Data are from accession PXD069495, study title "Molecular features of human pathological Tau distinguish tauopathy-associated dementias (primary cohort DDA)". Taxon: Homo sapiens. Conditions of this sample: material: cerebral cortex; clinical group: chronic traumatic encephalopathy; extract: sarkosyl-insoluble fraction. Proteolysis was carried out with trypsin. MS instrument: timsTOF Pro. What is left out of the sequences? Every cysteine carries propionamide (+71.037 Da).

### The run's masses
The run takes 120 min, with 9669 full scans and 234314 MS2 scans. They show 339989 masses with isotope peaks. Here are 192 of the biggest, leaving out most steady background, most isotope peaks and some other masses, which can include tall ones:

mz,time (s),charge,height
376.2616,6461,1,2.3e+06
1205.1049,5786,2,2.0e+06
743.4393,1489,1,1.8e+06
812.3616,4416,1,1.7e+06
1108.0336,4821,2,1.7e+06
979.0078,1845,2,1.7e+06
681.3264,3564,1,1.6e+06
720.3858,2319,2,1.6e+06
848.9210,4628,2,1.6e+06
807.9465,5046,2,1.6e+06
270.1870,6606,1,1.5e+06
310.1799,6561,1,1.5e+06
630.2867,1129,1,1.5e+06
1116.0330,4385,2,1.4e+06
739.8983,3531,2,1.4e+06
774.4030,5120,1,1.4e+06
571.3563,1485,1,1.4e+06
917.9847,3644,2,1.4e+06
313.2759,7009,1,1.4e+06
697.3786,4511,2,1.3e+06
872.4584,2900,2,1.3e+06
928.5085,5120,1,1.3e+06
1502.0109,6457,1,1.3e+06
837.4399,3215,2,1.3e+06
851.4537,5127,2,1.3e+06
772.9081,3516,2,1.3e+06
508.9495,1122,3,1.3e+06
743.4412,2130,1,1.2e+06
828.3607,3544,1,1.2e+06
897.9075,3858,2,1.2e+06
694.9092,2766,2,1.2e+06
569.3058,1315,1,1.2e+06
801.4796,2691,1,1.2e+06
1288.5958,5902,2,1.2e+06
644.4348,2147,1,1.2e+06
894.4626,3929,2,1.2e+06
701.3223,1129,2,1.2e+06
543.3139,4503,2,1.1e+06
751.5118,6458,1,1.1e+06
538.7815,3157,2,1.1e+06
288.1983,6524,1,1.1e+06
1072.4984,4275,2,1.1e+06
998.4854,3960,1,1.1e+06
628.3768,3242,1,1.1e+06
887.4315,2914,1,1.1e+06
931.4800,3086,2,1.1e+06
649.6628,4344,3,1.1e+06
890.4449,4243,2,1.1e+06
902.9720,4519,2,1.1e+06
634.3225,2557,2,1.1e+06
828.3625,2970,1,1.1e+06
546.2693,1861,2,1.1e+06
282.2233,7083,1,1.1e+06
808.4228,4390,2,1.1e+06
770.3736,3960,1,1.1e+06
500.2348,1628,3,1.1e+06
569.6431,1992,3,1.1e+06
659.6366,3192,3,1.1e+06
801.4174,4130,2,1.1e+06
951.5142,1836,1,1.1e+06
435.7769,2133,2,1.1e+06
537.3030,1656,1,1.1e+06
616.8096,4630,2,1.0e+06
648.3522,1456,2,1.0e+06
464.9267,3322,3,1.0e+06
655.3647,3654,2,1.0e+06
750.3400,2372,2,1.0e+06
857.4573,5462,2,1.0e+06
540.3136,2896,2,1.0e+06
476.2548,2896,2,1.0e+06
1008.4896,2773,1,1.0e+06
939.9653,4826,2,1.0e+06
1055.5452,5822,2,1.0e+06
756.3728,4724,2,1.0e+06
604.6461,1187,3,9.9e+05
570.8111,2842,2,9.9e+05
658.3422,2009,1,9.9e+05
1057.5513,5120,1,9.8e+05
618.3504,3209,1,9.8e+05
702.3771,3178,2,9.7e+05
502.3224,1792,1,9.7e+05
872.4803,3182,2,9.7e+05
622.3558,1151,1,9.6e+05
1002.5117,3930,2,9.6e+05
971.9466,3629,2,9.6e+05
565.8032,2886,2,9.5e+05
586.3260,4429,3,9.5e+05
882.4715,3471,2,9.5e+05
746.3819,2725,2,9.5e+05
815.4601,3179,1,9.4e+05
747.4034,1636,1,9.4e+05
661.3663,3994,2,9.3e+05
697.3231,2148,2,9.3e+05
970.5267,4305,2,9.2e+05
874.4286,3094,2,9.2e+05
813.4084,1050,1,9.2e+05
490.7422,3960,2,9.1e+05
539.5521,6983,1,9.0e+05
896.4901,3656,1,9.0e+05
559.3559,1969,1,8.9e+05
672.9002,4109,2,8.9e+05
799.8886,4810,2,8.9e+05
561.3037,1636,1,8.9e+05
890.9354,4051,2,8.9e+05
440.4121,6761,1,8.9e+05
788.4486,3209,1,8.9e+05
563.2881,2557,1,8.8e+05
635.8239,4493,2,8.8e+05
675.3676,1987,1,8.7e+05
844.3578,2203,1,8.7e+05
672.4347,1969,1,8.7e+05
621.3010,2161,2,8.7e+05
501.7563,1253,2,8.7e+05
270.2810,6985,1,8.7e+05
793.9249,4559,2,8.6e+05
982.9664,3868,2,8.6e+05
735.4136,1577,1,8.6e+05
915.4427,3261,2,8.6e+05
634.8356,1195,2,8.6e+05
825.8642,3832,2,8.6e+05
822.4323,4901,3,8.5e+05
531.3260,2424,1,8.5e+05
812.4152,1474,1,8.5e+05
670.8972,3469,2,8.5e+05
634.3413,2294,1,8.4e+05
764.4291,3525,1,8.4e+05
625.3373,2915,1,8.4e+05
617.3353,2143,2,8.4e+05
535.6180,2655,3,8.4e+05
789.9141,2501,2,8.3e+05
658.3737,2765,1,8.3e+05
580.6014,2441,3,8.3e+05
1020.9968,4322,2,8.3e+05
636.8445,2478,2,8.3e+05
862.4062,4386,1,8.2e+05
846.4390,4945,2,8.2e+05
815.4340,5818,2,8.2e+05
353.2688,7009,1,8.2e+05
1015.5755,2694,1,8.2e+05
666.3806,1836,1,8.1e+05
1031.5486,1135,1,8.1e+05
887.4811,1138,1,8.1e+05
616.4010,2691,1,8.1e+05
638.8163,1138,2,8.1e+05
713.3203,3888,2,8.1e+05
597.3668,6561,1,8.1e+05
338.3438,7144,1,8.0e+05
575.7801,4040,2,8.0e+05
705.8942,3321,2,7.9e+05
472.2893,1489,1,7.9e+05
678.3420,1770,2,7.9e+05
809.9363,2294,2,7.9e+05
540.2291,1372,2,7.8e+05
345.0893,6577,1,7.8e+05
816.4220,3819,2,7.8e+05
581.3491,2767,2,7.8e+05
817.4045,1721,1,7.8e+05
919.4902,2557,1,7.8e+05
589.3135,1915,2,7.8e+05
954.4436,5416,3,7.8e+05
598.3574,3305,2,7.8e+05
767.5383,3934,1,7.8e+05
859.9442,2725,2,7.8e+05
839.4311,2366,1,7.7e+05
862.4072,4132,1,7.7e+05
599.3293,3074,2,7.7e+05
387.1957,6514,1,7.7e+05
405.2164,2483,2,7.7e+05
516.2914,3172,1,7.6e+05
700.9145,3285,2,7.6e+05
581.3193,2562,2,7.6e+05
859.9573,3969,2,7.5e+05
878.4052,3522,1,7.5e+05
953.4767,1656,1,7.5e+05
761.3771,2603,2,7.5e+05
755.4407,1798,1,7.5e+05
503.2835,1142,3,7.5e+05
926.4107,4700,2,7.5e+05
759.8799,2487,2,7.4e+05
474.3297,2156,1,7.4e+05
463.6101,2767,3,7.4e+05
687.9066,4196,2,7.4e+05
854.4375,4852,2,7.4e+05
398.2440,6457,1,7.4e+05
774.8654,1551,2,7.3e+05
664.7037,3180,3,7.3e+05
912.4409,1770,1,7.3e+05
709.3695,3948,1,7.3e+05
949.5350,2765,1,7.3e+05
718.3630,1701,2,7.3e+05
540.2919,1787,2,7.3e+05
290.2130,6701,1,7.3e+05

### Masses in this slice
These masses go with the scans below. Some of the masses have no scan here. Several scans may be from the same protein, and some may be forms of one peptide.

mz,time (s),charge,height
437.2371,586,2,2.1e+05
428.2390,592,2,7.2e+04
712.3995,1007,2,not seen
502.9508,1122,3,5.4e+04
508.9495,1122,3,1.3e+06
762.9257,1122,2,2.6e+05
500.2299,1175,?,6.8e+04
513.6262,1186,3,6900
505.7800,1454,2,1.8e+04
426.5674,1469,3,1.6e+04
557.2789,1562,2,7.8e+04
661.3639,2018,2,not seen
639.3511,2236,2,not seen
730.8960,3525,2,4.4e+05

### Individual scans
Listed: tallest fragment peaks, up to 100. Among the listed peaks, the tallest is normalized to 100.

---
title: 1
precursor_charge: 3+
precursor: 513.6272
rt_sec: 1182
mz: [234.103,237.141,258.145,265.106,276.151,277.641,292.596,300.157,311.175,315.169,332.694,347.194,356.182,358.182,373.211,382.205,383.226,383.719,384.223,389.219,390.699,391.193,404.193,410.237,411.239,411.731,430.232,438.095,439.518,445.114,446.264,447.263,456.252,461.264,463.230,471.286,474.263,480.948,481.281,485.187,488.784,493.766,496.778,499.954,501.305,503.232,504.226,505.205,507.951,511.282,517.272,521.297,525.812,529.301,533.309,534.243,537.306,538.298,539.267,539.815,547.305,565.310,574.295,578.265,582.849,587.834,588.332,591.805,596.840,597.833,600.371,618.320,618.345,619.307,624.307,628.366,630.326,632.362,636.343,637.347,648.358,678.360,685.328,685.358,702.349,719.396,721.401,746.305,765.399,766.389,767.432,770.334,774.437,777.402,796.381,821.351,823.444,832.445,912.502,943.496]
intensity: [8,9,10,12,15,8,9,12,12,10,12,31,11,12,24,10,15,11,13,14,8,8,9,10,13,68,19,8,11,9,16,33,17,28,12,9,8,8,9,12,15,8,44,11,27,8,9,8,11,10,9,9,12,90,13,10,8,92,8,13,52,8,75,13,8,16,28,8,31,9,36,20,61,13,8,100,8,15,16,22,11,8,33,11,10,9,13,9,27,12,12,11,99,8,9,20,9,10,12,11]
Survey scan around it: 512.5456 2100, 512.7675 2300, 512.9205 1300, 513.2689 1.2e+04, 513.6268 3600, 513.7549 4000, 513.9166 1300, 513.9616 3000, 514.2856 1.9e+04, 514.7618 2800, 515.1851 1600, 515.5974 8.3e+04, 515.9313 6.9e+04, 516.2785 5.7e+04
Candidate sequences:
- TK(me)EGVVHGVATVAEK (0.65)
- TKE(me)GVVHGVATVAEK (0.20)
The doubt is over which residue is modified.
Peaks accounted for (top candidate):
| m/z | ion |
|---|---|
| 628.366 | b6 |
| 774.437 | y8 |
| 538.298 | b11-H2O++ |
| 529.301 | b5 |
| 411.731 | b8++ |
| 618.345 | y6 |
| 547.305 | y5 |
| 496.778 | b10++ |
| 600.371 | a6 |
| 347.194 | y3 |
| 596.840 | b12++ |
| 461.264 | b9++ |
| 588.332 | b12-NH3++ |
| 501.305 | a5 |
| 373.211 | b3 |
| 430.232 | b4 |
| 456.252 | y9++ |
| 587.834 | b12-H2O++ |
| 446.264 | y4 |
| 276.151 | y2 |
| 632.362 | b13++ |
| 300.157 | internal VAE |
| 648.358 | y13++ |
| 507.951 | parent-NH3+++ |
| 356.182 | b3-NH3 |
| 511.282 | b5-H2O |
| 258.145 | y2-H2O |
| 719.396 | y14++ |

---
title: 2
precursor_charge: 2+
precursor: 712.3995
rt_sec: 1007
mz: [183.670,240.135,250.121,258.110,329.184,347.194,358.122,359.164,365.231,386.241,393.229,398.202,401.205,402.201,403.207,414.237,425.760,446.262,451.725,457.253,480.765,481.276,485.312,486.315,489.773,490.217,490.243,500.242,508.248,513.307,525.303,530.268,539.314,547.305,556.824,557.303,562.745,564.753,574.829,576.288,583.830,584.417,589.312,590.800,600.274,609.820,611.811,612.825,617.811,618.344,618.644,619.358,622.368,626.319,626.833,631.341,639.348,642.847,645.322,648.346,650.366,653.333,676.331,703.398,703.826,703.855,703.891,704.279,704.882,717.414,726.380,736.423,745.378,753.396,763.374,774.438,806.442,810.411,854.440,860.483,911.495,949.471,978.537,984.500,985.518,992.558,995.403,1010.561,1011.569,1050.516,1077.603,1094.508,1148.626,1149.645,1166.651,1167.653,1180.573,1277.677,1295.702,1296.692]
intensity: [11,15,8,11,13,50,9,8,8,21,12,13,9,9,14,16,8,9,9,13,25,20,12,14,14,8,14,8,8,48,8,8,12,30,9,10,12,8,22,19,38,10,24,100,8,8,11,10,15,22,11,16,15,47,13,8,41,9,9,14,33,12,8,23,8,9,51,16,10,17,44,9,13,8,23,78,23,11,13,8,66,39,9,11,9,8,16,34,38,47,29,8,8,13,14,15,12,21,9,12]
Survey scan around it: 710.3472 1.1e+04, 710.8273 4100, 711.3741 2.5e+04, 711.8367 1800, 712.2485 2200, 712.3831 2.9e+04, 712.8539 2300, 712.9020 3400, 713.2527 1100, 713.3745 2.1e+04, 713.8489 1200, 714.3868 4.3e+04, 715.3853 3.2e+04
Candidate sequences:
- KEGVVHGVATVAEK (0.99)
Peaks accounted for:
| m/z | ion |
|---|---|
| 774.438 | y8 |
| 911.495 | y9 |
| 703.891 | parent-NH3++ |
| 347.194 | y3 |
| 513.307 | b5 |
| 639.348 | b13++ |
| 1011.569 | y10 isotope |
| 583.830 | y12++ |
| 1010.561 | y10 |
| 650.366 | b6 |
| 547.305 | y5 |
| 1077.603 | b11 |
| 480.765 | b10-H2O++ |
| 806.442 | b8 |
| 703.398 | parent-H2O++ |
| 618.344 | y6 |
| 574.829 | b12++ |
| 386.241 | a4 |
| 1277.677 | b13 |
| 717.414 | y7 |
| 414.237 | b4 |
| 622.368 | a6 |
| 240.135 | b2-H2O |
| 1167.653 | y12 isotope |
| 489.773 | b10++ |
| 648.346 | y13++ |
| 1166.651 | y12 |
| 1149.645 | y12-NH3 |
| 329.184 | y3-H2O |
| 485.312 | a5 |
| 539.314 | b11++ |
| 1295.702 | y13 |
| 401.205 | internal TVAE |
| 446.262 | y4 |
| 978.537 | b10 |
| 1148.626 | b12 |
| 992.558 | y10-H2O |

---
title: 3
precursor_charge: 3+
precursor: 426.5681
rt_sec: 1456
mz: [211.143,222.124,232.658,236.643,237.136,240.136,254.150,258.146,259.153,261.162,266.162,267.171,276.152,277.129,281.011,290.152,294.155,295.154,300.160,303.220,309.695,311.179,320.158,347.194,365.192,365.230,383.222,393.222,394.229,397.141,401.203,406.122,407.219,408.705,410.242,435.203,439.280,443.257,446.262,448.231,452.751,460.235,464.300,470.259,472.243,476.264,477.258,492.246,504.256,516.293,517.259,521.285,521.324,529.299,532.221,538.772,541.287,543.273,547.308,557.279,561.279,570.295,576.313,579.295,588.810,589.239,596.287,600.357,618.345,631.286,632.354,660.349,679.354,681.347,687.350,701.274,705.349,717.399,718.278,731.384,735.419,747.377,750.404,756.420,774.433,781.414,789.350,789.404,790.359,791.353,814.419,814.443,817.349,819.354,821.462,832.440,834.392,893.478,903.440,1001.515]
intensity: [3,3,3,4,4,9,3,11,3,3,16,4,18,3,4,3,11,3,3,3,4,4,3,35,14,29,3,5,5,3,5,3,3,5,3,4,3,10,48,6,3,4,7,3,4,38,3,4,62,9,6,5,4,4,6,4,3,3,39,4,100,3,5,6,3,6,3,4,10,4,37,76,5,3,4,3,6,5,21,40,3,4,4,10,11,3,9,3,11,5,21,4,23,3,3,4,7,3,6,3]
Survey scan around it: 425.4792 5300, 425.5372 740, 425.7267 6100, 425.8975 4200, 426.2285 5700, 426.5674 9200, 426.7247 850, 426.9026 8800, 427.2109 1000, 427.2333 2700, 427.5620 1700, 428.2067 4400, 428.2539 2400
Against scan 2, this peptide measures about 146.10 Da lighter. The peaks in common include scan 2's y3, y4, y5, y6 and y8. Moved by the same mass: that scan's b6 to 504.256 (b5 here), b8 to 660.349 (b7 here), b10 to 832.440 (b9 here).
Candidate sequences:
- (pyro)-EGVVHGVATVAEK (0.70)
Peaks accounted for:
| m/z | ion |
|---|---|
| 561.279 | b6 |
| 660.349 | b7 |
| 504.256 | b5 |
| 446.262 | y4 |
| 731.384 | b8 |
| 547.308 | y5 |
| 476.264 | a5 |
| 632.354 | a7 |
| 347.194 | y3 |
| 814.419 | b9-H2O |
| 276.152 | y2 |
| 365.192 | internal HGVA |
| 258.146 | y2-H2O |
| 774.433 | y8 |
| 294.155 | internal VHG |
| 618.345 | y6 |
| 756.420 | y8-H2O |
| 240.136 | a3 |
| 401.203 | internal TVAE |
| 393.222 | internal GVVH |
| 529.299 | y5-H2O |
| 237.136 | internal VH |
| 832.440 | b9 |
| 543.273 | b6-H2O |
| 893.478 | y9-H2O |

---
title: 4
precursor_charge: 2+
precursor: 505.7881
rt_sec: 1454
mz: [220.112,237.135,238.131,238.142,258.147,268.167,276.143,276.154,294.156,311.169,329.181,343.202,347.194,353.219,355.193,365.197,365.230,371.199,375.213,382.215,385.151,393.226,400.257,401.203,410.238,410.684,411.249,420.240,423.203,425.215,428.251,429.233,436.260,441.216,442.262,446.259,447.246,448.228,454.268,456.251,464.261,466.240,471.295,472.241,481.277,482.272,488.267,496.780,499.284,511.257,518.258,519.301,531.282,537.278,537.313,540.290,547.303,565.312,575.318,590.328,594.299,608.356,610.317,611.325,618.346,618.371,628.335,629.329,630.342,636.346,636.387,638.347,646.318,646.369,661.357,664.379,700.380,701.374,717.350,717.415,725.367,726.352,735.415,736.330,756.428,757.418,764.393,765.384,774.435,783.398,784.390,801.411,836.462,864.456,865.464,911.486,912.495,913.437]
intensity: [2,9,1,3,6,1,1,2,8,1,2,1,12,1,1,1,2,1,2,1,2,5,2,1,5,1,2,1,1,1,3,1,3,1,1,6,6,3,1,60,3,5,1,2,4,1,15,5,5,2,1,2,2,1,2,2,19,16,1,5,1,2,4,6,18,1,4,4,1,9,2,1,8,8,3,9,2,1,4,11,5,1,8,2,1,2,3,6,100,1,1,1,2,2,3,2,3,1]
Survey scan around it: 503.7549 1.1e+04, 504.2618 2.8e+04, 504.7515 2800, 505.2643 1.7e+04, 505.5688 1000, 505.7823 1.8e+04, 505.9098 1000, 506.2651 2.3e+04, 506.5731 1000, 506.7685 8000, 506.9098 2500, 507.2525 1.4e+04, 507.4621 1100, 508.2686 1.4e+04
Relative to scan 2, the neutral mass is about 413.22 Da lighter. Shared peaks include that scan's y3, y4, y5, y6, y7, y8 and y9. Moved by the same mass: scan 2's b8 to 393.226 (b4 here), b10 to 565.312 (b6 here), b11 to 664.379 (b7 here), b12 to 735.415 (b8 here), b13 to 864.456 (b9 here).
Candidate sequences:
- VHGVATVAEK (0.99)
Peaks accounted for:
| m/z | ion |
|---|---|
| 774.435 | y8 |
| 456.251 | y9++ |
| 547.303 | y5 |
| 618.346 | y6 |
| 565.312 | b6 |
| 347.194 | y3 |
| 717.415 | y7 |
| 237.135 | b2 |
| 664.379 | b7 |
| 294.156 | b3 |
| 646.369 | b7-H2O |
| 735.415 | b8 |
| 258.147 | y2-H2O |
| 447.246 | y9-H2O++ |
| 446.259 | y4 |
| 496.780 | parent-H2O++ |
| 393.226 | b4 |
| 464.261 | b5 |
| 428.251 | y4-H2O |
| 329.181 | y3-H2O |
| 864.456 | b9 |
| 537.313 | a6 |
| 636.387 | a7 |
| 757.418 | y8-NH3 |
| 911.486 | y9 |
| 700.380 | y7-NH3 |
| 375.213 | b4-H2O |
| 276.154 | y2 |
| 365.230 | a4 |
| 836.462 | a9 |
| 429.233 | y4-NH3 |
| 756.428 | y8-H2O |
| 401.203 | internal TVAE |
| 276.143 | b3-H2O |

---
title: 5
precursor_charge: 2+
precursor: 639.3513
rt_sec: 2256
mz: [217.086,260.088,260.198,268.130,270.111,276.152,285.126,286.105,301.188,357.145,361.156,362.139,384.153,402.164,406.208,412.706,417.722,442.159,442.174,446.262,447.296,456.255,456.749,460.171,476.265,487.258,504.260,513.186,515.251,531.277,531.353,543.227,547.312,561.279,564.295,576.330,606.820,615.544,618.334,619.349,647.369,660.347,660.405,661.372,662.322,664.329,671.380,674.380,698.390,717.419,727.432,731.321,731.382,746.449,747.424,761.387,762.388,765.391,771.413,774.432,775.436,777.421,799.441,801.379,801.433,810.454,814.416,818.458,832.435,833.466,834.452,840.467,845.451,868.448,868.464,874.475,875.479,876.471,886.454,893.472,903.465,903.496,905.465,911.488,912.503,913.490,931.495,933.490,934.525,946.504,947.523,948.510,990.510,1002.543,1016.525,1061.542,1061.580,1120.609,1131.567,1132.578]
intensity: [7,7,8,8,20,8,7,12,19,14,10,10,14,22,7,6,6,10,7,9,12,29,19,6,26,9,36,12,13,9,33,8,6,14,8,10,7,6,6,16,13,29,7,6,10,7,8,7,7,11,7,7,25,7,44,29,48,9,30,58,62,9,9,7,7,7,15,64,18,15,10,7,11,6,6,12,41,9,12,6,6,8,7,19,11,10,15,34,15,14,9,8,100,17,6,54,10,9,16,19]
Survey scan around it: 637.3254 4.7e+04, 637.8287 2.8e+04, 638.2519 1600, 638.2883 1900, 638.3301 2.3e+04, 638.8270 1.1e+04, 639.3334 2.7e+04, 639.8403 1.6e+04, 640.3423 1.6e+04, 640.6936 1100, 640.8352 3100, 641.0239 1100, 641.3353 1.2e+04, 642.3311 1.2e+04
Relative to scan 2, the neutral mass is about 146.10 Da lighter. Shared peaks include that scan's y4, y5, y6, y7, y8 and y9. Moved by the same mass: scan 2's b6 to 504.260 (b5 here), b8 to 660.347 (b7 here), b10 to 832.435 (b9 here), b11 to 931.495 (b10 here), b12 to 1002.543 (b11 here).
Candidate sequences:
- (pyro)-EGVVHGVATVAEK (0.60)
Peaks accounted for:
| m/z | ion |
|---|---|
| 774.432 | y8 |
| 504.260 | b5 |
| 456.255 | y9++ |
| 660.347 | b7 |
| 476.265 | a5 |
| 731.382 | b8 |
| 911.488 | y9 |
| 1132.578 | b12 isotope |
| 832.435 | b9 |
| 1002.543 | b11 |
| 1131.567 | b12 |
| 931.495 | b10 |
| 814.416 | b9-H2O |
| 561.279 | b6 |
| 717.419 | y7 |
| 913.490 | b10-H2O |
| 446.262 | y4 |
| 268.130 | b3 |
| 276.152 | y2 |
| 618.334 | y6 |
| 893.472 | y9-H2O |
| 547.312 | y5 |

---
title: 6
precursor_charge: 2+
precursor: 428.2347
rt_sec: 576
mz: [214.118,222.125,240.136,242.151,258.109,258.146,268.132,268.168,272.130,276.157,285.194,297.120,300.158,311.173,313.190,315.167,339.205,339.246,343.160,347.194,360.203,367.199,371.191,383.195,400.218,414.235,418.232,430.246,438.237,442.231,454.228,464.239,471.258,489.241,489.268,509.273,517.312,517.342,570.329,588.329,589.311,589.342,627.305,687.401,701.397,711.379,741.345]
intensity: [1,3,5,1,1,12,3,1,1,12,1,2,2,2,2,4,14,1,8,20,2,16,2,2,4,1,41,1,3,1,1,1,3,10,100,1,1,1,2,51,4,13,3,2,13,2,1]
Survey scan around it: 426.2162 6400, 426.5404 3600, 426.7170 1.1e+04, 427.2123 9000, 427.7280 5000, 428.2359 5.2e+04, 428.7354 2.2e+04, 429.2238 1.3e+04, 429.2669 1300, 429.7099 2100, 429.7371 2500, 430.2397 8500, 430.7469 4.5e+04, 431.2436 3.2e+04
Candidate sequences:
- (pyro)-EGVVAAAEK (0.75)
Peaks accounted for:
| m/z | ion |
|---|---|
| 489.268 | y5 |
| 418.232 | y4 |
| 347.194 | y3 |
| 367.199 | b4 |
| 339.205 | a4 |
| 276.157 | y2 |
| 258.146 | y2-H2O |
| 343.160 | internal AAAE |
| 240.136 | a3 |
| 400.218 | y4-H2O |
| 268.132 | b3 |
| 471.258 | y5-H2O |
| 438.237 | b5 |
| 570.329 | y6-H2O |
| 687.401 | y7 |
| 313.190 | internal VAAA |
| 509.273 | b6 |
| 242.151 | internal VAA |
| 214.118 | internal AAA |

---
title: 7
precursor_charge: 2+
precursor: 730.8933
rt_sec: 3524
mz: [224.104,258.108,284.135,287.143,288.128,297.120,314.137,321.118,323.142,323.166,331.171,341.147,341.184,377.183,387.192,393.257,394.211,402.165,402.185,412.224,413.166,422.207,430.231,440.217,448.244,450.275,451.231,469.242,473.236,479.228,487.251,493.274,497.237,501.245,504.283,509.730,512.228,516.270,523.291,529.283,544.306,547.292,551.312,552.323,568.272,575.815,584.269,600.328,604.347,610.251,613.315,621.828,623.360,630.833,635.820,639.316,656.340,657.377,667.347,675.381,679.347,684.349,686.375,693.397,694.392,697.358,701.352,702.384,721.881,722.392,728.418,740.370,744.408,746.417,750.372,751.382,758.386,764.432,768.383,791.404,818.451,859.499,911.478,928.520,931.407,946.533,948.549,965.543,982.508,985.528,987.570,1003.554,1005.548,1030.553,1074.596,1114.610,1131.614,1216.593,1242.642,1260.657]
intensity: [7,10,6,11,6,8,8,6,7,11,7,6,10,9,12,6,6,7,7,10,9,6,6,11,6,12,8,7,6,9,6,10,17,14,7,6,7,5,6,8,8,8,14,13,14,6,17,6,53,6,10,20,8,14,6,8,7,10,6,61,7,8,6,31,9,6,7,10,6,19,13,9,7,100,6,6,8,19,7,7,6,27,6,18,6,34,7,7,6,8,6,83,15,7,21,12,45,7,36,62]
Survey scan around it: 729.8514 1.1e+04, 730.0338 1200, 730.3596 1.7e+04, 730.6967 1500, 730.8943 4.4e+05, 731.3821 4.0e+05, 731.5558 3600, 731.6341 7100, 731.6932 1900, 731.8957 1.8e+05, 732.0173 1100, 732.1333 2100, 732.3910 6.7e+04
Candidate sequences:
- TVEGAGSIAAAT(-h2o)GFVK (0.75)
Peaks accounted for:
| m/z | ion |
|---|---|
| 746.417 | y8 |
| 1003.554 | y11 |
| 1260.657 | y14 |
| 675.381 | y7 |
| 604.347 | y6 |
| 1131.614 | y13 |
| 1242.642 | y14-H2O |
| 946.533 | y10 |
| 859.499 | y9 |
| 1074.596 | y12 |
| 621.828 | y14-H2O++ |
| 928.520 | y10-H2O |
| 584.269 | b7-H2O |
| 497.237 | b6-H2O |
| 630.833 | y14++ |
| 728.418 | y8-H2O |
| 450.275 | y4 |
| 387.192 | b4 |
| 440.217 | b5-H2O |
| 258.108 | internal EGA |
| 657.377 | y7-H2O |
| 493.274 | y11-H2O++ |
| 529.283 | y12-NH3++ |
| 768.383 | b9-H2O |
| 697.358 | b8-H2O |
| 721.881 | parent-H2O++ |

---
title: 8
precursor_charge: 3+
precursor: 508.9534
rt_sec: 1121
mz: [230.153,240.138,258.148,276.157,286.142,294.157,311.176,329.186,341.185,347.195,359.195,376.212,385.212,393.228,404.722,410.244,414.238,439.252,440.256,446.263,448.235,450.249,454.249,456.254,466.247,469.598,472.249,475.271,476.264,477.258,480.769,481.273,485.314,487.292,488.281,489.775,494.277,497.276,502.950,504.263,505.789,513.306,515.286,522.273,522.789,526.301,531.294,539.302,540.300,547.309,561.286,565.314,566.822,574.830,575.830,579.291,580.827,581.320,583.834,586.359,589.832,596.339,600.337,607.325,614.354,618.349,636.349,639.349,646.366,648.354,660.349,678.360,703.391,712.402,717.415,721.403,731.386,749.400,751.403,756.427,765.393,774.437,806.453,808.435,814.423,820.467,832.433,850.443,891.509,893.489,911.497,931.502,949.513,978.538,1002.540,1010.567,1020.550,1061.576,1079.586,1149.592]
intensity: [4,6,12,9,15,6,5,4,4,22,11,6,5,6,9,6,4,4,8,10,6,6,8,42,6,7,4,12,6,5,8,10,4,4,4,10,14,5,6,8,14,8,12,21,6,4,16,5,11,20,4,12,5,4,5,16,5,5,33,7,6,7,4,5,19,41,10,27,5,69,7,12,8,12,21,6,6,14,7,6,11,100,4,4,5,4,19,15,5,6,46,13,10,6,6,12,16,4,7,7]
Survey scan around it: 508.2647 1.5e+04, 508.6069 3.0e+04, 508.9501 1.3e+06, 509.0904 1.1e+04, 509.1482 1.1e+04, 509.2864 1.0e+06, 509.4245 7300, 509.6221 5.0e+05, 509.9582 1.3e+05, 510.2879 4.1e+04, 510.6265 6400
Against scan 2, the neutral mass is about 101.05 Da heavier. The peaks in common include scan 2's y5, y6, y7, y8, y9, y10, y12++ and y13++. Moved by the same mass, divided by the ion's charge: scan 2's b4 to 515.286 (b5 here), b5 to 614.354 (b6 here), b10 to 1079.586 (b11 here), b10++ to 540.300 (b11++ here), b11++ to 589.832 (b12++ here).
Candidate sequences:
- TKEGVVHGVATVAEK (0.99)
Peaks accounted for:
| m/z | ion |
|---|---|
| 774.437 | y8 |
| 648.354 | y13++ |
| 911.497 | y9 |
| 456.254 | y9++ |
| 618.349 | y6 |
| 583.834 | y12++ |
| 639.349 | y13-H2O++ |
| 347.195 | y3 |
| 717.415 | y7 |
| 547.309 | y5 |
| 614.354 | b6 |
| 531.294 | b11-H2O++ |
| 286.142 | internal EGV |
| 505.789 | y10++ |
| 1010.567 | y10 |
| 475.271 | y14+++ |
| 258.148 | b5++ |
| 515.286 | b5 |
| 712.402 | y14++ |
| 359.195 | b3 |
| 540.300 | b11++ |
| 489.775 | b10++ |
| 446.263 | y4 |
| 276.157 | y2 |
| 404.722 | b8++ |
| 703.391 | y14-H2O++ |
| 480.769 | b10-H2O++ |
| 596.339 | b6-H2O |
| 586.359 | a6 |
| 1079.586 | b11 |
| 294.157 | internal VHG |
| 393.228 | internal GVVH |
| 978.538 | b10 |
| 756.427 | y8-H2O |
| 376.212 | b7++ |
| 589.832 | b12++ |
| 502.950 | parent-H2O+++ |
| 893.489 | y9-H2O |
| 581.320 | b12-NH3++ |
| 580.827 | b12-H2O++ |
| 497.276 | b5-H2O |
| 385.212 | internal EGVV |
| 600.337 | y6-H2O |
| 341.185 | b3-H2O |
| 230.153 | b2 |
| 329.186 | y3-H2O |
| 487.292 | a5 |
| 574.830 | y12-H2O++ |
| 808.435 | b8 |
| 1061.576 | b11-H2O |
| 414.238 | internal KEGV |

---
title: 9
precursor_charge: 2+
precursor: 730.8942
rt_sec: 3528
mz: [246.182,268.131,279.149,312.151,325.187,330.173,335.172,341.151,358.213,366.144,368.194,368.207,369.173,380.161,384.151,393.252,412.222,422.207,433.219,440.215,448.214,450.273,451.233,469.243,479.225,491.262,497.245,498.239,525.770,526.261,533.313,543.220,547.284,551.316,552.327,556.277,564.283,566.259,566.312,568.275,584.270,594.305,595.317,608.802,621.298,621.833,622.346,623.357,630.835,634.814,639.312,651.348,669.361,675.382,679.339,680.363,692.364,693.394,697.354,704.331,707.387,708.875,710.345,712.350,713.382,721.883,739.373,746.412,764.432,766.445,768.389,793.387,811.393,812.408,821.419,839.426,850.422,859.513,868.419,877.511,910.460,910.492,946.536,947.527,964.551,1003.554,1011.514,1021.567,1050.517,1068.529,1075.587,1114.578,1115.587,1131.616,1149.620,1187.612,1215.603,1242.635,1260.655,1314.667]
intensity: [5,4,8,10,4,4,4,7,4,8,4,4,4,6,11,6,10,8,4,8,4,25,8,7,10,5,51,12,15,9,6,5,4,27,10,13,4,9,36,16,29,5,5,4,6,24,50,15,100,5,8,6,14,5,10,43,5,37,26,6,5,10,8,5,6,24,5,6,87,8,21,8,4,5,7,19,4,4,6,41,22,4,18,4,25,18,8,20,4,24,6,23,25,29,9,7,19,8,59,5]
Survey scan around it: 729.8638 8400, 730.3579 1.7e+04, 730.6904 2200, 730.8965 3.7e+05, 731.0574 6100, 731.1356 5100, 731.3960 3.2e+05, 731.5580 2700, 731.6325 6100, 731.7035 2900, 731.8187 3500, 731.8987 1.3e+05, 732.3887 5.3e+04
Candidate sequences:
- TVE(-h2o)GAGSIAAATGFVK (0.60)
Peaks accounted for:
| m/z | ion |
|---|---|
| 630.835 | y14++ |
| 764.432 | y8 |
| 1260.655 | y14 |
| 497.245 | b6 |
| 622.346 | y6 |
| 680.363 | y15++ |
| 877.511 | y9 |
| 693.394 | y7 |
| 566.312 | y13-H2O++ |
| 1131.616 | y13-H2O |
| 584.270 | b7 |
| 551.316 | y5 |
| 697.354 | b8 |
| 450.273 | y4 |
| 964.551 | y10 |
| 1068.529 | b13 |
| 621.833 | y14-H2O++ |
| 721.883 | parent-H2O++ |
| 910.460 | b11 |
| 768.389 | b9 |
| 1021.567 | y11 |
| 1215.603 | b14 |
| 839.426 | b10 |
| 946.536 | y10-H2O |
| 1003.554 | y11-H2O |
| 669.361 | a8 |
| 556.277 | a7 |
| 679.339 | b8-H2O |
| 479.225 | b6-H2O |
| 412.222 | a5 |
| 312.151 | b3 |
| 1149.620 | y13 |
| 566.259 | b7-H2O |
| 1011.514 | b12 |
| 1242.635 | y14-H2O |
| 422.207 | b5-H2O |
| 440.215 | b5 |
| 821.419 | b10-H2O |
| 1187.612 | a14 |
| 469.243 | a6 |
| 393.252 | y3 |
| 746.412 | y8-H2O |
| 533.313 | y5-H2O |
| 1075.587 | y12-NH3 |
| 675.382 | y7-H2O |
| 1314.667 | b15 |
| 246.182 | y2 |
| 369.173 | b4 |
| 859.513 | y9-H2O |
| 268.131 | internal VE(-h2o)G |
| 1050.517 | b13-H2O |
| 947.527 | y10-NH3 |

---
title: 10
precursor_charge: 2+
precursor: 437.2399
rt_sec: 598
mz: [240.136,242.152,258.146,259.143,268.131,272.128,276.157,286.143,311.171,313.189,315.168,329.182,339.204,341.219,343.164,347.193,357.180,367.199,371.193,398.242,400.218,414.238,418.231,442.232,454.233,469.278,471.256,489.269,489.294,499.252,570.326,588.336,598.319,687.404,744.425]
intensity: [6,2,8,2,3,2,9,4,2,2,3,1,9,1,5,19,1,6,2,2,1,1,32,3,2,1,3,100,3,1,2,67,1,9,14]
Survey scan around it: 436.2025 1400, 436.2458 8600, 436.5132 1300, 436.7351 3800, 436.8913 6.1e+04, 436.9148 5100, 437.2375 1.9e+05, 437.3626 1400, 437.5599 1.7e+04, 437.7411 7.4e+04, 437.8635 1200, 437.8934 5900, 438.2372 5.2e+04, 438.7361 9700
Candidate sequences:
- EGVVAAAEK (0.99)
Peaks accounted for:
| m/z | ion |
|---|---|
| 489.269 | y5 |
| 588.336 | y6 |
| 418.231 | y4 |
| 347.193 | y3 |
| 744.425 | y8 |
| 687.404 | y7 |
| 276.157 | y2 |
| 258.146 | a3 |
| 367.199 | b4-H2O |
| 343.164 | internal AAAE |
| 286.143 | b3 |
| 471.256 | y5-H2O |
| 268.131 | b3-H2O |
| 313.189 | internal VAAA |
| 242.152 | internal VAA |
| 570.326 | y6-H2O |
| 329.182 | y3-H2O |
| 598.319 | b7 |
| 400.218 | y4-H2O |
| 341.219 | internal VVAA |

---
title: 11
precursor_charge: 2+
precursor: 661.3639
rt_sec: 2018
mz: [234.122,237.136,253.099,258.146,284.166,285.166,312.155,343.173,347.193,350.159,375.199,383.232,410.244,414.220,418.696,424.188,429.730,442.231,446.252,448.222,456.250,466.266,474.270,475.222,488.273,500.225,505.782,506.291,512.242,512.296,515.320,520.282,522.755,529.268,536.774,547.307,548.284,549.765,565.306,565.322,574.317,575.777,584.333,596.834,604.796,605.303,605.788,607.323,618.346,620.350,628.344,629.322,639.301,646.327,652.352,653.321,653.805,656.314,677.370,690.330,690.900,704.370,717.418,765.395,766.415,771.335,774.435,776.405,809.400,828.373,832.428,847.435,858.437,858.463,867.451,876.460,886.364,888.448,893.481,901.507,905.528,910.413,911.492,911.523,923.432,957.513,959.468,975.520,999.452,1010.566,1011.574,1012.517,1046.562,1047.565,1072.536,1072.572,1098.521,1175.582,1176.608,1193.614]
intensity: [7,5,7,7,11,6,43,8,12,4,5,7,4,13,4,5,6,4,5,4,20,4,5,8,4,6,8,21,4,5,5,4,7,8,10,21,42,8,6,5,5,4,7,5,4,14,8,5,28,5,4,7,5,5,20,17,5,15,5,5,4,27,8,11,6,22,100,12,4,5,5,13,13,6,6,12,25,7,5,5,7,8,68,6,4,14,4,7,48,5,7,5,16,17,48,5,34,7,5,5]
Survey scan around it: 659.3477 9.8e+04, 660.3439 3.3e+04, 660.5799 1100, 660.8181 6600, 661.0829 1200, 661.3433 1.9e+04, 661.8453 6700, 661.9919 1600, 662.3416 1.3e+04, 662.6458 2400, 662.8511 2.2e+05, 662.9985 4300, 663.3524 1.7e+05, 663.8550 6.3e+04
Compared with scan 2, the neutral mass is about 102.07 Da lighter. Shared peaks include that scan's y3, y5, y6, y7, y8, y9 and y10. Shifted by that mass, divided by the ion's charge: scan 2's b6 to 548.284 (b5 here), b8 to 704.370 (b7 here), b10 to 876.460 (b9 here), b11 to 975.520 (b10 here), b11++ to 488.273 (b10++ here).
Candidate sequences:
- (+26)-EGVVHGVATVAEK (0.75)
Peaks accounted for:
| m/z | ion |
|---|---|
| 774.435 | y8 |
| 911.492 | y9 |
| 312.155 | b3 |
| 548.284 | b5 |
| 618.346 | y6 |
| 704.370 | b7 |
| 547.307 | y5 |
| 652.352 | parent-H2O++ |
| 456.250 | y9++ |
| 1047.565 | b11 isotope |
| 1046.562 | b11 |
| 957.513 | b10-H2O |
| 605.303 | b6 |
| 858.437 | b9-H2O |
| 876.460 | b9 |
| 347.193 | y3 |
| 717.418 | y7 |
| 505.782 | y10++ |
| 975.520 | b10 |
| 258.146 | y2-H2O |
| 1011.574 | y10 isotope |
| 429.730 | b9-H2O++ |
| 1010.566 | y10 |
| 893.481 | y9-H2O |
| 237.136 | internal VH |
| 488.273 | b10++ |

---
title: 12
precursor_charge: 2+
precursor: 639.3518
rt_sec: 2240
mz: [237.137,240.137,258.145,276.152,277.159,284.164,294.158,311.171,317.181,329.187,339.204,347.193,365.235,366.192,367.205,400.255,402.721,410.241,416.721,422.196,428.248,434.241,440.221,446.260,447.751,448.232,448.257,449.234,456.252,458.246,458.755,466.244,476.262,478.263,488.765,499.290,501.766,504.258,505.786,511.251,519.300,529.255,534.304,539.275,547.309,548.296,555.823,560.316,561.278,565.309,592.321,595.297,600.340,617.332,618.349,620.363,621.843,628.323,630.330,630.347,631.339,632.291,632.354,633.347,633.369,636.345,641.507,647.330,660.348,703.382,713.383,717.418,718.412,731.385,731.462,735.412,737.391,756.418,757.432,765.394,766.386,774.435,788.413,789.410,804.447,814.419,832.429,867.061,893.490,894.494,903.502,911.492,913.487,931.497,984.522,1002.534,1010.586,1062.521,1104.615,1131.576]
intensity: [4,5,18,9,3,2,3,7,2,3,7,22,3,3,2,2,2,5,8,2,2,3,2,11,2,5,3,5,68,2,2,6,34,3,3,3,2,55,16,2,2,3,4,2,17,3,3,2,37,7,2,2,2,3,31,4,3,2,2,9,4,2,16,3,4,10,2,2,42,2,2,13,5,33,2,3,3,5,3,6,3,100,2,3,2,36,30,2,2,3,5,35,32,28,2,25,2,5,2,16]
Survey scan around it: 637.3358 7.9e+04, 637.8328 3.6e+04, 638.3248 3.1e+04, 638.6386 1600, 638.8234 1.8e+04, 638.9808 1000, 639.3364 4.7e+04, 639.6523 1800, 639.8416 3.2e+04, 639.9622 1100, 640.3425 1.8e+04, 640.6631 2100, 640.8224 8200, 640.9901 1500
Against scan 2, the neutral mass is about 146.10 Da lighter. The peaks in common include scan 2's y3, y4, y5, y6, y7, y8 and y9. Shifted by that mass, divided by the ion's charge: that scan's b5 to 367.205 (b4 here), b8 to 660.348 (b7 here), b10 to 832.429 (b9 here), b10++ to 416.721 (b9++ here), b11 to 931.497 (b10 here).
Candidate sequences:
- (pyro)-EGVVHGVATVAEK (0.75)
Peaks accounted for:
| m/z | ion |
|---|---|
| 774.435 | y8 |
| 456.252 | y9++ |
| 504.258 | b5 |
| 660.348 | b7 |
| 561.278 | b6 |
| 814.419 | b9-H2O |
| 911.492 | y9 |
| 476.262 | a5 |
| 731.385 | b8 |
| 913.487 | b10-H2O |
| 618.349 | y6 |
| 832.429 | b9 |
| 931.497 | b10 |
| 1002.534 | b11 |
| 347.193 | y3 |
| 258.145 | y2-H2O |
| 547.309 | y5 |
| 505.786 | y10++ |
| 632.354 | a7 |
| 1131.576 | b12 |
| 717.418 | y7 |
| 446.260 | y4 |
| 276.152 | y2 |
| 630.347 | parent-H2O++ |
| 416.721 | b9++ |
| 339.204 | a4 |
| 466.244 | b10++ |
| 903.502 | a10 |
| 756.418 | y8-H2O |
| 240.137 | a3 |
| 329.187 | y3-H2O |
| 294.158 | internal VHG |
| 366.192 | b8++ |
| 713.383 | b8-H2O |
| 428.248 | y4-H2O |
| 367.205 | b4 |
| 984.522 | b11-H2O |
| 893.490 | y9-H2O |
| 501.766 | b11++ |
| 600.340 | y6-H2O |

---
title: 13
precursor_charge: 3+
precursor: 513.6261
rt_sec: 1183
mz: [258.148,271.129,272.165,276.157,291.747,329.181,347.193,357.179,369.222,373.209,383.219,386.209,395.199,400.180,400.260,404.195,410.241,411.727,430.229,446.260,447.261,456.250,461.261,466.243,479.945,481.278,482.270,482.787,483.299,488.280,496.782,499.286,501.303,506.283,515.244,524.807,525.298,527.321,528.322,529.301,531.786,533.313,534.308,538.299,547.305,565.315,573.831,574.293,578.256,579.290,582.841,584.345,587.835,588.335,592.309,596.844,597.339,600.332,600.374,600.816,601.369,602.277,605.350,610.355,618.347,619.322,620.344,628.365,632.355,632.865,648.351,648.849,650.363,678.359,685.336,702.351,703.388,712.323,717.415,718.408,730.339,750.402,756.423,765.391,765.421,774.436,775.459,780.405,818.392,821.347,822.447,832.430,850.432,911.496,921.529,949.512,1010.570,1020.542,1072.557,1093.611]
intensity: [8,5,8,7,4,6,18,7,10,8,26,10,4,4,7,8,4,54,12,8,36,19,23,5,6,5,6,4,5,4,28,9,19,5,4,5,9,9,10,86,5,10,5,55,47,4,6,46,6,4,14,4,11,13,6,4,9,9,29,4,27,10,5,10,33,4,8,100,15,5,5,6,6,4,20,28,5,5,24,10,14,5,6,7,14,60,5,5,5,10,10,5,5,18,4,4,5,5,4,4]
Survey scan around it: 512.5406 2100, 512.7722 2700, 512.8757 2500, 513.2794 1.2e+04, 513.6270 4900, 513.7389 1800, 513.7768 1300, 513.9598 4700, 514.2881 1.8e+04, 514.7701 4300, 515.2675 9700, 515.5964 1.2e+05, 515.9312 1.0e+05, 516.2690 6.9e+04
Against scan 8, the neutral mass is about 14.02 Da heavier. Shared peaks include scan 8's y5, y6, y7, y8, y9, y9++, y10 and y13++. Moved by the same mass, divided by the ion's charge: that scan's b3 to 373.209, b5 to 529.301, b6 to 628.365, b7++ to 383.219, b8 to 822.447.
Candidate sequences:
- TK(me)EGVVHGVATVAEK (0.75)
- TKE(me)GVVHGVATVAEK (0.10)
The doubt is over which residue is modified.
Peaks accounted for (top candidate):
| m/z | ion |
|---|---|
| 628.365 | b6 |
| 529.301 | b5 |
| 774.436 | y8 |
| 538.299 | b11-H2O++ |
| 411.727 | b8++ |
| 547.305 | y5 |
| 618.347 | y6 |
| 600.374 | a6 |
| 496.782 | b10++ |
| 383.219 | b7++ |
| 717.415 | y7 |
| 461.261 | b9++ |
| 501.303 | a5 |
| 456.250 | y9++ |
| 911.496 | y9 |
| 347.193 | y3 |
| 632.355 | b13++ |
| 765.421 | b7 |
| 588.335 | b12-NH3++ |
| 430.229 | b4 |
| 587.835 | b12-H2O++ |
| 822.447 | b8 |
| 610.355 | b6-H2O |
| 600.332 | y6-H2O |
| 258.148 | y2-H2O |
| 373.209 | b3 |
| 446.260 | y4 |
| 276.157 | y2 |
| 329.181 | y3-H2O |
| 756.423 | y8-H2O |
| 648.849 | y13++ isotope |
| 1010.570 | y10 |
| 648.351 | y13++ |
| 596.844 | b12++ |
| 1093.611 | b11 |
| 921.529 | b9 |

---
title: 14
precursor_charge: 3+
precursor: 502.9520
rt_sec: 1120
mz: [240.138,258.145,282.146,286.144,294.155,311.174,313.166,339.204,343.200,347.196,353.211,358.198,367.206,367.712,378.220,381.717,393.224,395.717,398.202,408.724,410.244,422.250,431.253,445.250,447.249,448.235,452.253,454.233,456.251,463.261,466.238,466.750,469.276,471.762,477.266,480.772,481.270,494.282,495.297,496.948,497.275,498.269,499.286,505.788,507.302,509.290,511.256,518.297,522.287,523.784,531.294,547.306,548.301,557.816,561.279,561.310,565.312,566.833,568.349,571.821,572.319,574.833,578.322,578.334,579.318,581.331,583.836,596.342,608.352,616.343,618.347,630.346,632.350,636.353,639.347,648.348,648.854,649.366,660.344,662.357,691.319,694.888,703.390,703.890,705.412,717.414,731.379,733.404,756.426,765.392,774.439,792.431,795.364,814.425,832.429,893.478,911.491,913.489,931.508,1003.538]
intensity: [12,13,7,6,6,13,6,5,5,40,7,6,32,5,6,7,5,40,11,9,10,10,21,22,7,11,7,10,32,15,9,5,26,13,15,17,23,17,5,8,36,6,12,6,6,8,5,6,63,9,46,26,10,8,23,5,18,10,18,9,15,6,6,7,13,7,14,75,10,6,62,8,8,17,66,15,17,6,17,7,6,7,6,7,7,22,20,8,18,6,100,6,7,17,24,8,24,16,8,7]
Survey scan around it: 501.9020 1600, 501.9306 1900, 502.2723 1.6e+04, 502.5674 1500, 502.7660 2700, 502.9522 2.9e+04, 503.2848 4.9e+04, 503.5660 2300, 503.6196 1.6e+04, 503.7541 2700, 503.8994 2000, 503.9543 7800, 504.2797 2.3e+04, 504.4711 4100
Compared with scan 8, the neutral mass is about 18.00 Da lighter. The peaks in common include scan 8's y5, y6, y7, y8, y9, y9++, y10++ and y12++. Shifted by that mass, divided by the ion's charge: that scan's b5 to 497.275, b6 to 596.342, b7++ to 367.206, b8++ to 395.717, b10++ to 480.772.
Candidate sequences:
- TKE(-h2o)GVVHGVATVAEK (0.65)
- T(-h2o)KEGVVHGVATVAEK (0.20)
The doubt is over which residue is modified.
Peaks accounted for (top candidate):
| m/z | ion |
|---|---|
| 774.439 | y8 |
| 596.342 | b6 |
| 639.347 | y13++ |
| 522.287 | b11-H2O++ |
| 618.347 | y6 |
| 531.294 | b11++ |
| 395.717 | b8++ |
| 347.196 | y3 |
| 497.275 | b5 |
| 367.206 | b7++ |
| 456.251 | y9++ |
| 469.276 | a5 |
| 547.306 | y5 |
| 911.491 | y9 |
| 445.250 | b9++ |
| 717.414 | y7 |
| 568.349 | a6 |
| 756.426 | y8-H2O |
| 480.772 | b10++ |
| 572.319 | b12-NH3++ |
| 583.836 | y12++ |
| 258.145 | y2-H2O |
| 471.762 | b10-H2O++ |
| 579.318 | b6-NH3 |
| 240.138 | b5-H2O++ |
| 398.202 | b4 |
| 571.821 | b12-H2O++ |
| 893.478 | y9-H2O |
| 496.948 | parent-H2O+++ |
| 733.404 | b7 |
| 630.346 | y13-H2O++ |
| 447.249 | y9-H2O++ |
| 578.334 | b6-H2O |
| 703.890 | y14++ isotope |
| 694.888 | y14-NH3++ |
| 705.412 | a7 |
| 358.198 | b7-H2O++ |
| 505.788 | y10++ |
| 703.390 | y14++ |
| 574.833 | y12-H2O++ |
| 294.155 | internal VHG |
| 616.343 | b13++ |
| 393.224 | internal GVVH |
| 343.200 | internal ATVA |

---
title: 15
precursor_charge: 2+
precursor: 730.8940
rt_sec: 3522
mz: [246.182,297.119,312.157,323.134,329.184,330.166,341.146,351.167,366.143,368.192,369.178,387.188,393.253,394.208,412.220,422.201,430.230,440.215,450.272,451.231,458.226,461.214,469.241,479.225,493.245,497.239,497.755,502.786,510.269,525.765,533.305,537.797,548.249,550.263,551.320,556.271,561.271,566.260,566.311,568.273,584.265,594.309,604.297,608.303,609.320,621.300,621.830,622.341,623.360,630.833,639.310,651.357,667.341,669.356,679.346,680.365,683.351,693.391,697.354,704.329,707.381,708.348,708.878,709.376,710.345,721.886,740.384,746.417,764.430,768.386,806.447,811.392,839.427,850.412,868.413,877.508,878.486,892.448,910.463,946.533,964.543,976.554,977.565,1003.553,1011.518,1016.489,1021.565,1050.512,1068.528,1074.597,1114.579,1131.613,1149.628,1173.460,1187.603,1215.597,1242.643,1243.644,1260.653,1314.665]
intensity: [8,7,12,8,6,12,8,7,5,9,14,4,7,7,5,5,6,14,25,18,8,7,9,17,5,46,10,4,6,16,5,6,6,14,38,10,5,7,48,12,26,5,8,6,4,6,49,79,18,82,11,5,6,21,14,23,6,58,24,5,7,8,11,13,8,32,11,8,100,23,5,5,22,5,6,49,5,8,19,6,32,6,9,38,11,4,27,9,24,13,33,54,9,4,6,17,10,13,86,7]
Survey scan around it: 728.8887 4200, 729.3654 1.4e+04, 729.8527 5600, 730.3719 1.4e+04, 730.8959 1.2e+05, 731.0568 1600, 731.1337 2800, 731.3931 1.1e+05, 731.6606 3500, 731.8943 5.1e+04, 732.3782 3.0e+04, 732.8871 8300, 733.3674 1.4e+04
Candidate sequences:
- TVEGAGS(-h2o)IAAATGFVK (0.35)
Peaks accounted for:
| m/z | ion |
|---|---|
| 764.430 | y8 |
| 1260.653 | y14 |
| 630.833 | y14++ |
| 693.391 | y7 |
| 1131.613 | y13 |
| 621.830 | y14-H2O++ |
| 877.508 | y9 |
| 566.311 | y13++ |
| 497.239 | b6-H2O |
| 1003.553 | y11 |
| 551.320 | y5 |
| 1114.579 | y13-NH3 |
| 721.886 | parent-H2O++ |
| 584.265 | b7 |
| 450.272 | y4 |
| 697.354 | b8 |
| 1068.528 | b13 |
| 680.365 | y15++ |
| 768.386 | b9 |
| 839.427 | b10 |
| 669.356 | a8 |
| 910.463 | b11 |
| 1215.597 | b14 |
| 369.178 | b4-H2O |
| 679.346 | b8-H2O |
| 440.215 | b5-H2O |
| 1074.597 | y12 |
| 1243.644 | y14-NH3 |
| 312.157 | b3-H2O |
| 330.166 | b3 |
| 1011.518 | b12 |
| 556.271 | a7 |
| 1242.643 | y14-H2O |
| 1050.512 | b13-H2O |
| 746.417 | y8-H2O |
| 892.448 | b11-H2O |
| 246.182 | y2 |
| 458.226 | b5 |
| 566.260 | b7-H2O |
| 1314.665 | b15 |
| 393.253 | y3 |
| 946.533 | y10 |
| 430.230 | a5 |
| 1187.603 | a14 |
| 537.797 | y12++ |
| 533.305 | y5-H2O |
| 387.188 | b4 |

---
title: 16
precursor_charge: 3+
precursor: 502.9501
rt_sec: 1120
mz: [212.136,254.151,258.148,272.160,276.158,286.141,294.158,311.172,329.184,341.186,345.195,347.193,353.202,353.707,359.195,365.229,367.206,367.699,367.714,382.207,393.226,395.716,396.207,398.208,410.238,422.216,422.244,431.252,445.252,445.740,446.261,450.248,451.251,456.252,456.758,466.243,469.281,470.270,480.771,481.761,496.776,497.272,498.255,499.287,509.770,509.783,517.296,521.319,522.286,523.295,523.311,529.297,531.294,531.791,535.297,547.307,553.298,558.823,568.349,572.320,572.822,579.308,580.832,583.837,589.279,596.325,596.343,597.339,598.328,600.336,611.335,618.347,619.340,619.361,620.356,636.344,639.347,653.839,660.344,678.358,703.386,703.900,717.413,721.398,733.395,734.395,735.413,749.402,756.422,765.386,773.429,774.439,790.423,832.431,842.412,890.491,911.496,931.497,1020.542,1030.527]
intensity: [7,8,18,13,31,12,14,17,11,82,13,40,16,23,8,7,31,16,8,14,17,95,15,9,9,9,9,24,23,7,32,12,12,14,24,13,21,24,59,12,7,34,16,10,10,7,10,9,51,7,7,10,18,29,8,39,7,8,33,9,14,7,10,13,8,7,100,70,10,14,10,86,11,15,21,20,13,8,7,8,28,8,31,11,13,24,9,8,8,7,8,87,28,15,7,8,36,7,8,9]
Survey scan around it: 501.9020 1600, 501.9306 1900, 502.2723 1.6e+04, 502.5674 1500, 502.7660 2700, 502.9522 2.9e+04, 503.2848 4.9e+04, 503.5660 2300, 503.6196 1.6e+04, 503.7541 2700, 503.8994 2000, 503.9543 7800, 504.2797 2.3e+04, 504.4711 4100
Relative to scan 8, this peptide measures about 18.01 Da lighter. Shared peaks include that scan's y4, y5, y6, y7, y8, y9, y9++ and y12++. Shifted by that mass, divided by the ion's charge: scan 8's b3 to 341.186, b5 to 497.272, b6 to 596.343, b7++ to 367.206, b8 to 790.423.
Candidate sequences:
- TKE(-h2o)GVVHGVATVAEK (0.70)
- T(-h2o)KEGVVHGVATVAEK (0.10)
The doubt is over which residue is modified.
Peaks accounted for (top candidate):
| m/z | ion |
|---|---|
| 596.343 | b6 |
| 395.716 | b8++ |
| 774.439 | y8 |
| 618.347 | y6 |
| 341.186 | b3 |
| 480.771 | b10++ |
| 522.286 | b11-H2O++ |
| 347.193 | y3 |
| 547.307 | y5 |
| 911.496 | y9 |
| 497.272 | b5 |
| 568.349 | a6 |
| 446.261 | y4 |
| 276.158 | y2 |
| 717.413 | y7 |
| 367.206 | b7++ |
| 790.423 | b8 |
| 703.386 | y14++ |
| 445.252 | b9++ |
| 469.281 | a5 |
| 258.148 | y2-H2O |
| 531.294 | b11++ |
| 393.226 | internal GVVH |
| 294.158 | internal VHG |
| 456.252 | y9++ |
| 600.336 | y6-H2O |
| 583.837 | y12++ |
| 733.395 | b7 |
| 272.160 | internal VAT |
| 639.347 | y13++ |
| 329.184 | y3-H2O |
| 529.297 | y5-H2O |
| 580.832 | b12++ |
| 398.208 | b4 |
| 572.320 | b12-NH3++ |
| 254.151 | internal VAT-H2O |
| 756.422 | y8-H2O |
| 496.776 | y10-H2O++ |
| 579.308 | b6-NH3 |
| 212.136 | b2-H2O |

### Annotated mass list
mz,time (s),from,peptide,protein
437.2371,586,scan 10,EGVVAAAEK,SNCA (or a close relative)
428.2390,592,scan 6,(pyro)-EGVVAAAEK (uncertain),"SNCA (or a close relative), if the peptide is right"
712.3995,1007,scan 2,KEGVVHGVATVAEK,SNCA
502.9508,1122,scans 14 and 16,TKE(-h2o)GVVHGVATVAEK (site uncertain),SNCA
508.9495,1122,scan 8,TKEGVVHGVATVAEK,SNCA
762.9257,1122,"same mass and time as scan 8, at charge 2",TKEGVVHGVATVAEK,SNCA
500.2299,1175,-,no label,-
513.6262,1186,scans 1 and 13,TK(me)EGVVHGVATVAEK (site uncertain),SNCA
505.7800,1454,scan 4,VHGVATVAEK,SNCA
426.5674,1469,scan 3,(pyro)-EGVVHGVATVAEK (uncertain),"SNCA, if the peptide is right"
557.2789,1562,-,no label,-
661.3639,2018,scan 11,(+26)-EGVVHGVATVAEK (uncertain),"SNCA, if the peptide is right"
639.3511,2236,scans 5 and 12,(pyro)-EGVVHGVATVAEK (uncertain),"SNCA, if the peptide is right"
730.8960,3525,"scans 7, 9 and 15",TVEGAGSIAAAT(-h2o)GFVK (uncertain),"SNCA, if the peptide is right"

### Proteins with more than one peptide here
- Scans 1, 2, 4, 8, 10, 13, 14 and 16: 4 peptides of Alpha-synuclein (SNCA, P37840). These scans cover residues 13-21 and 44-58 of its 140 residues. 1 of the peptides could also come from a close relative. Scans 3, 5, 6, 7, 9, 11, 12 and 15 may belong here too.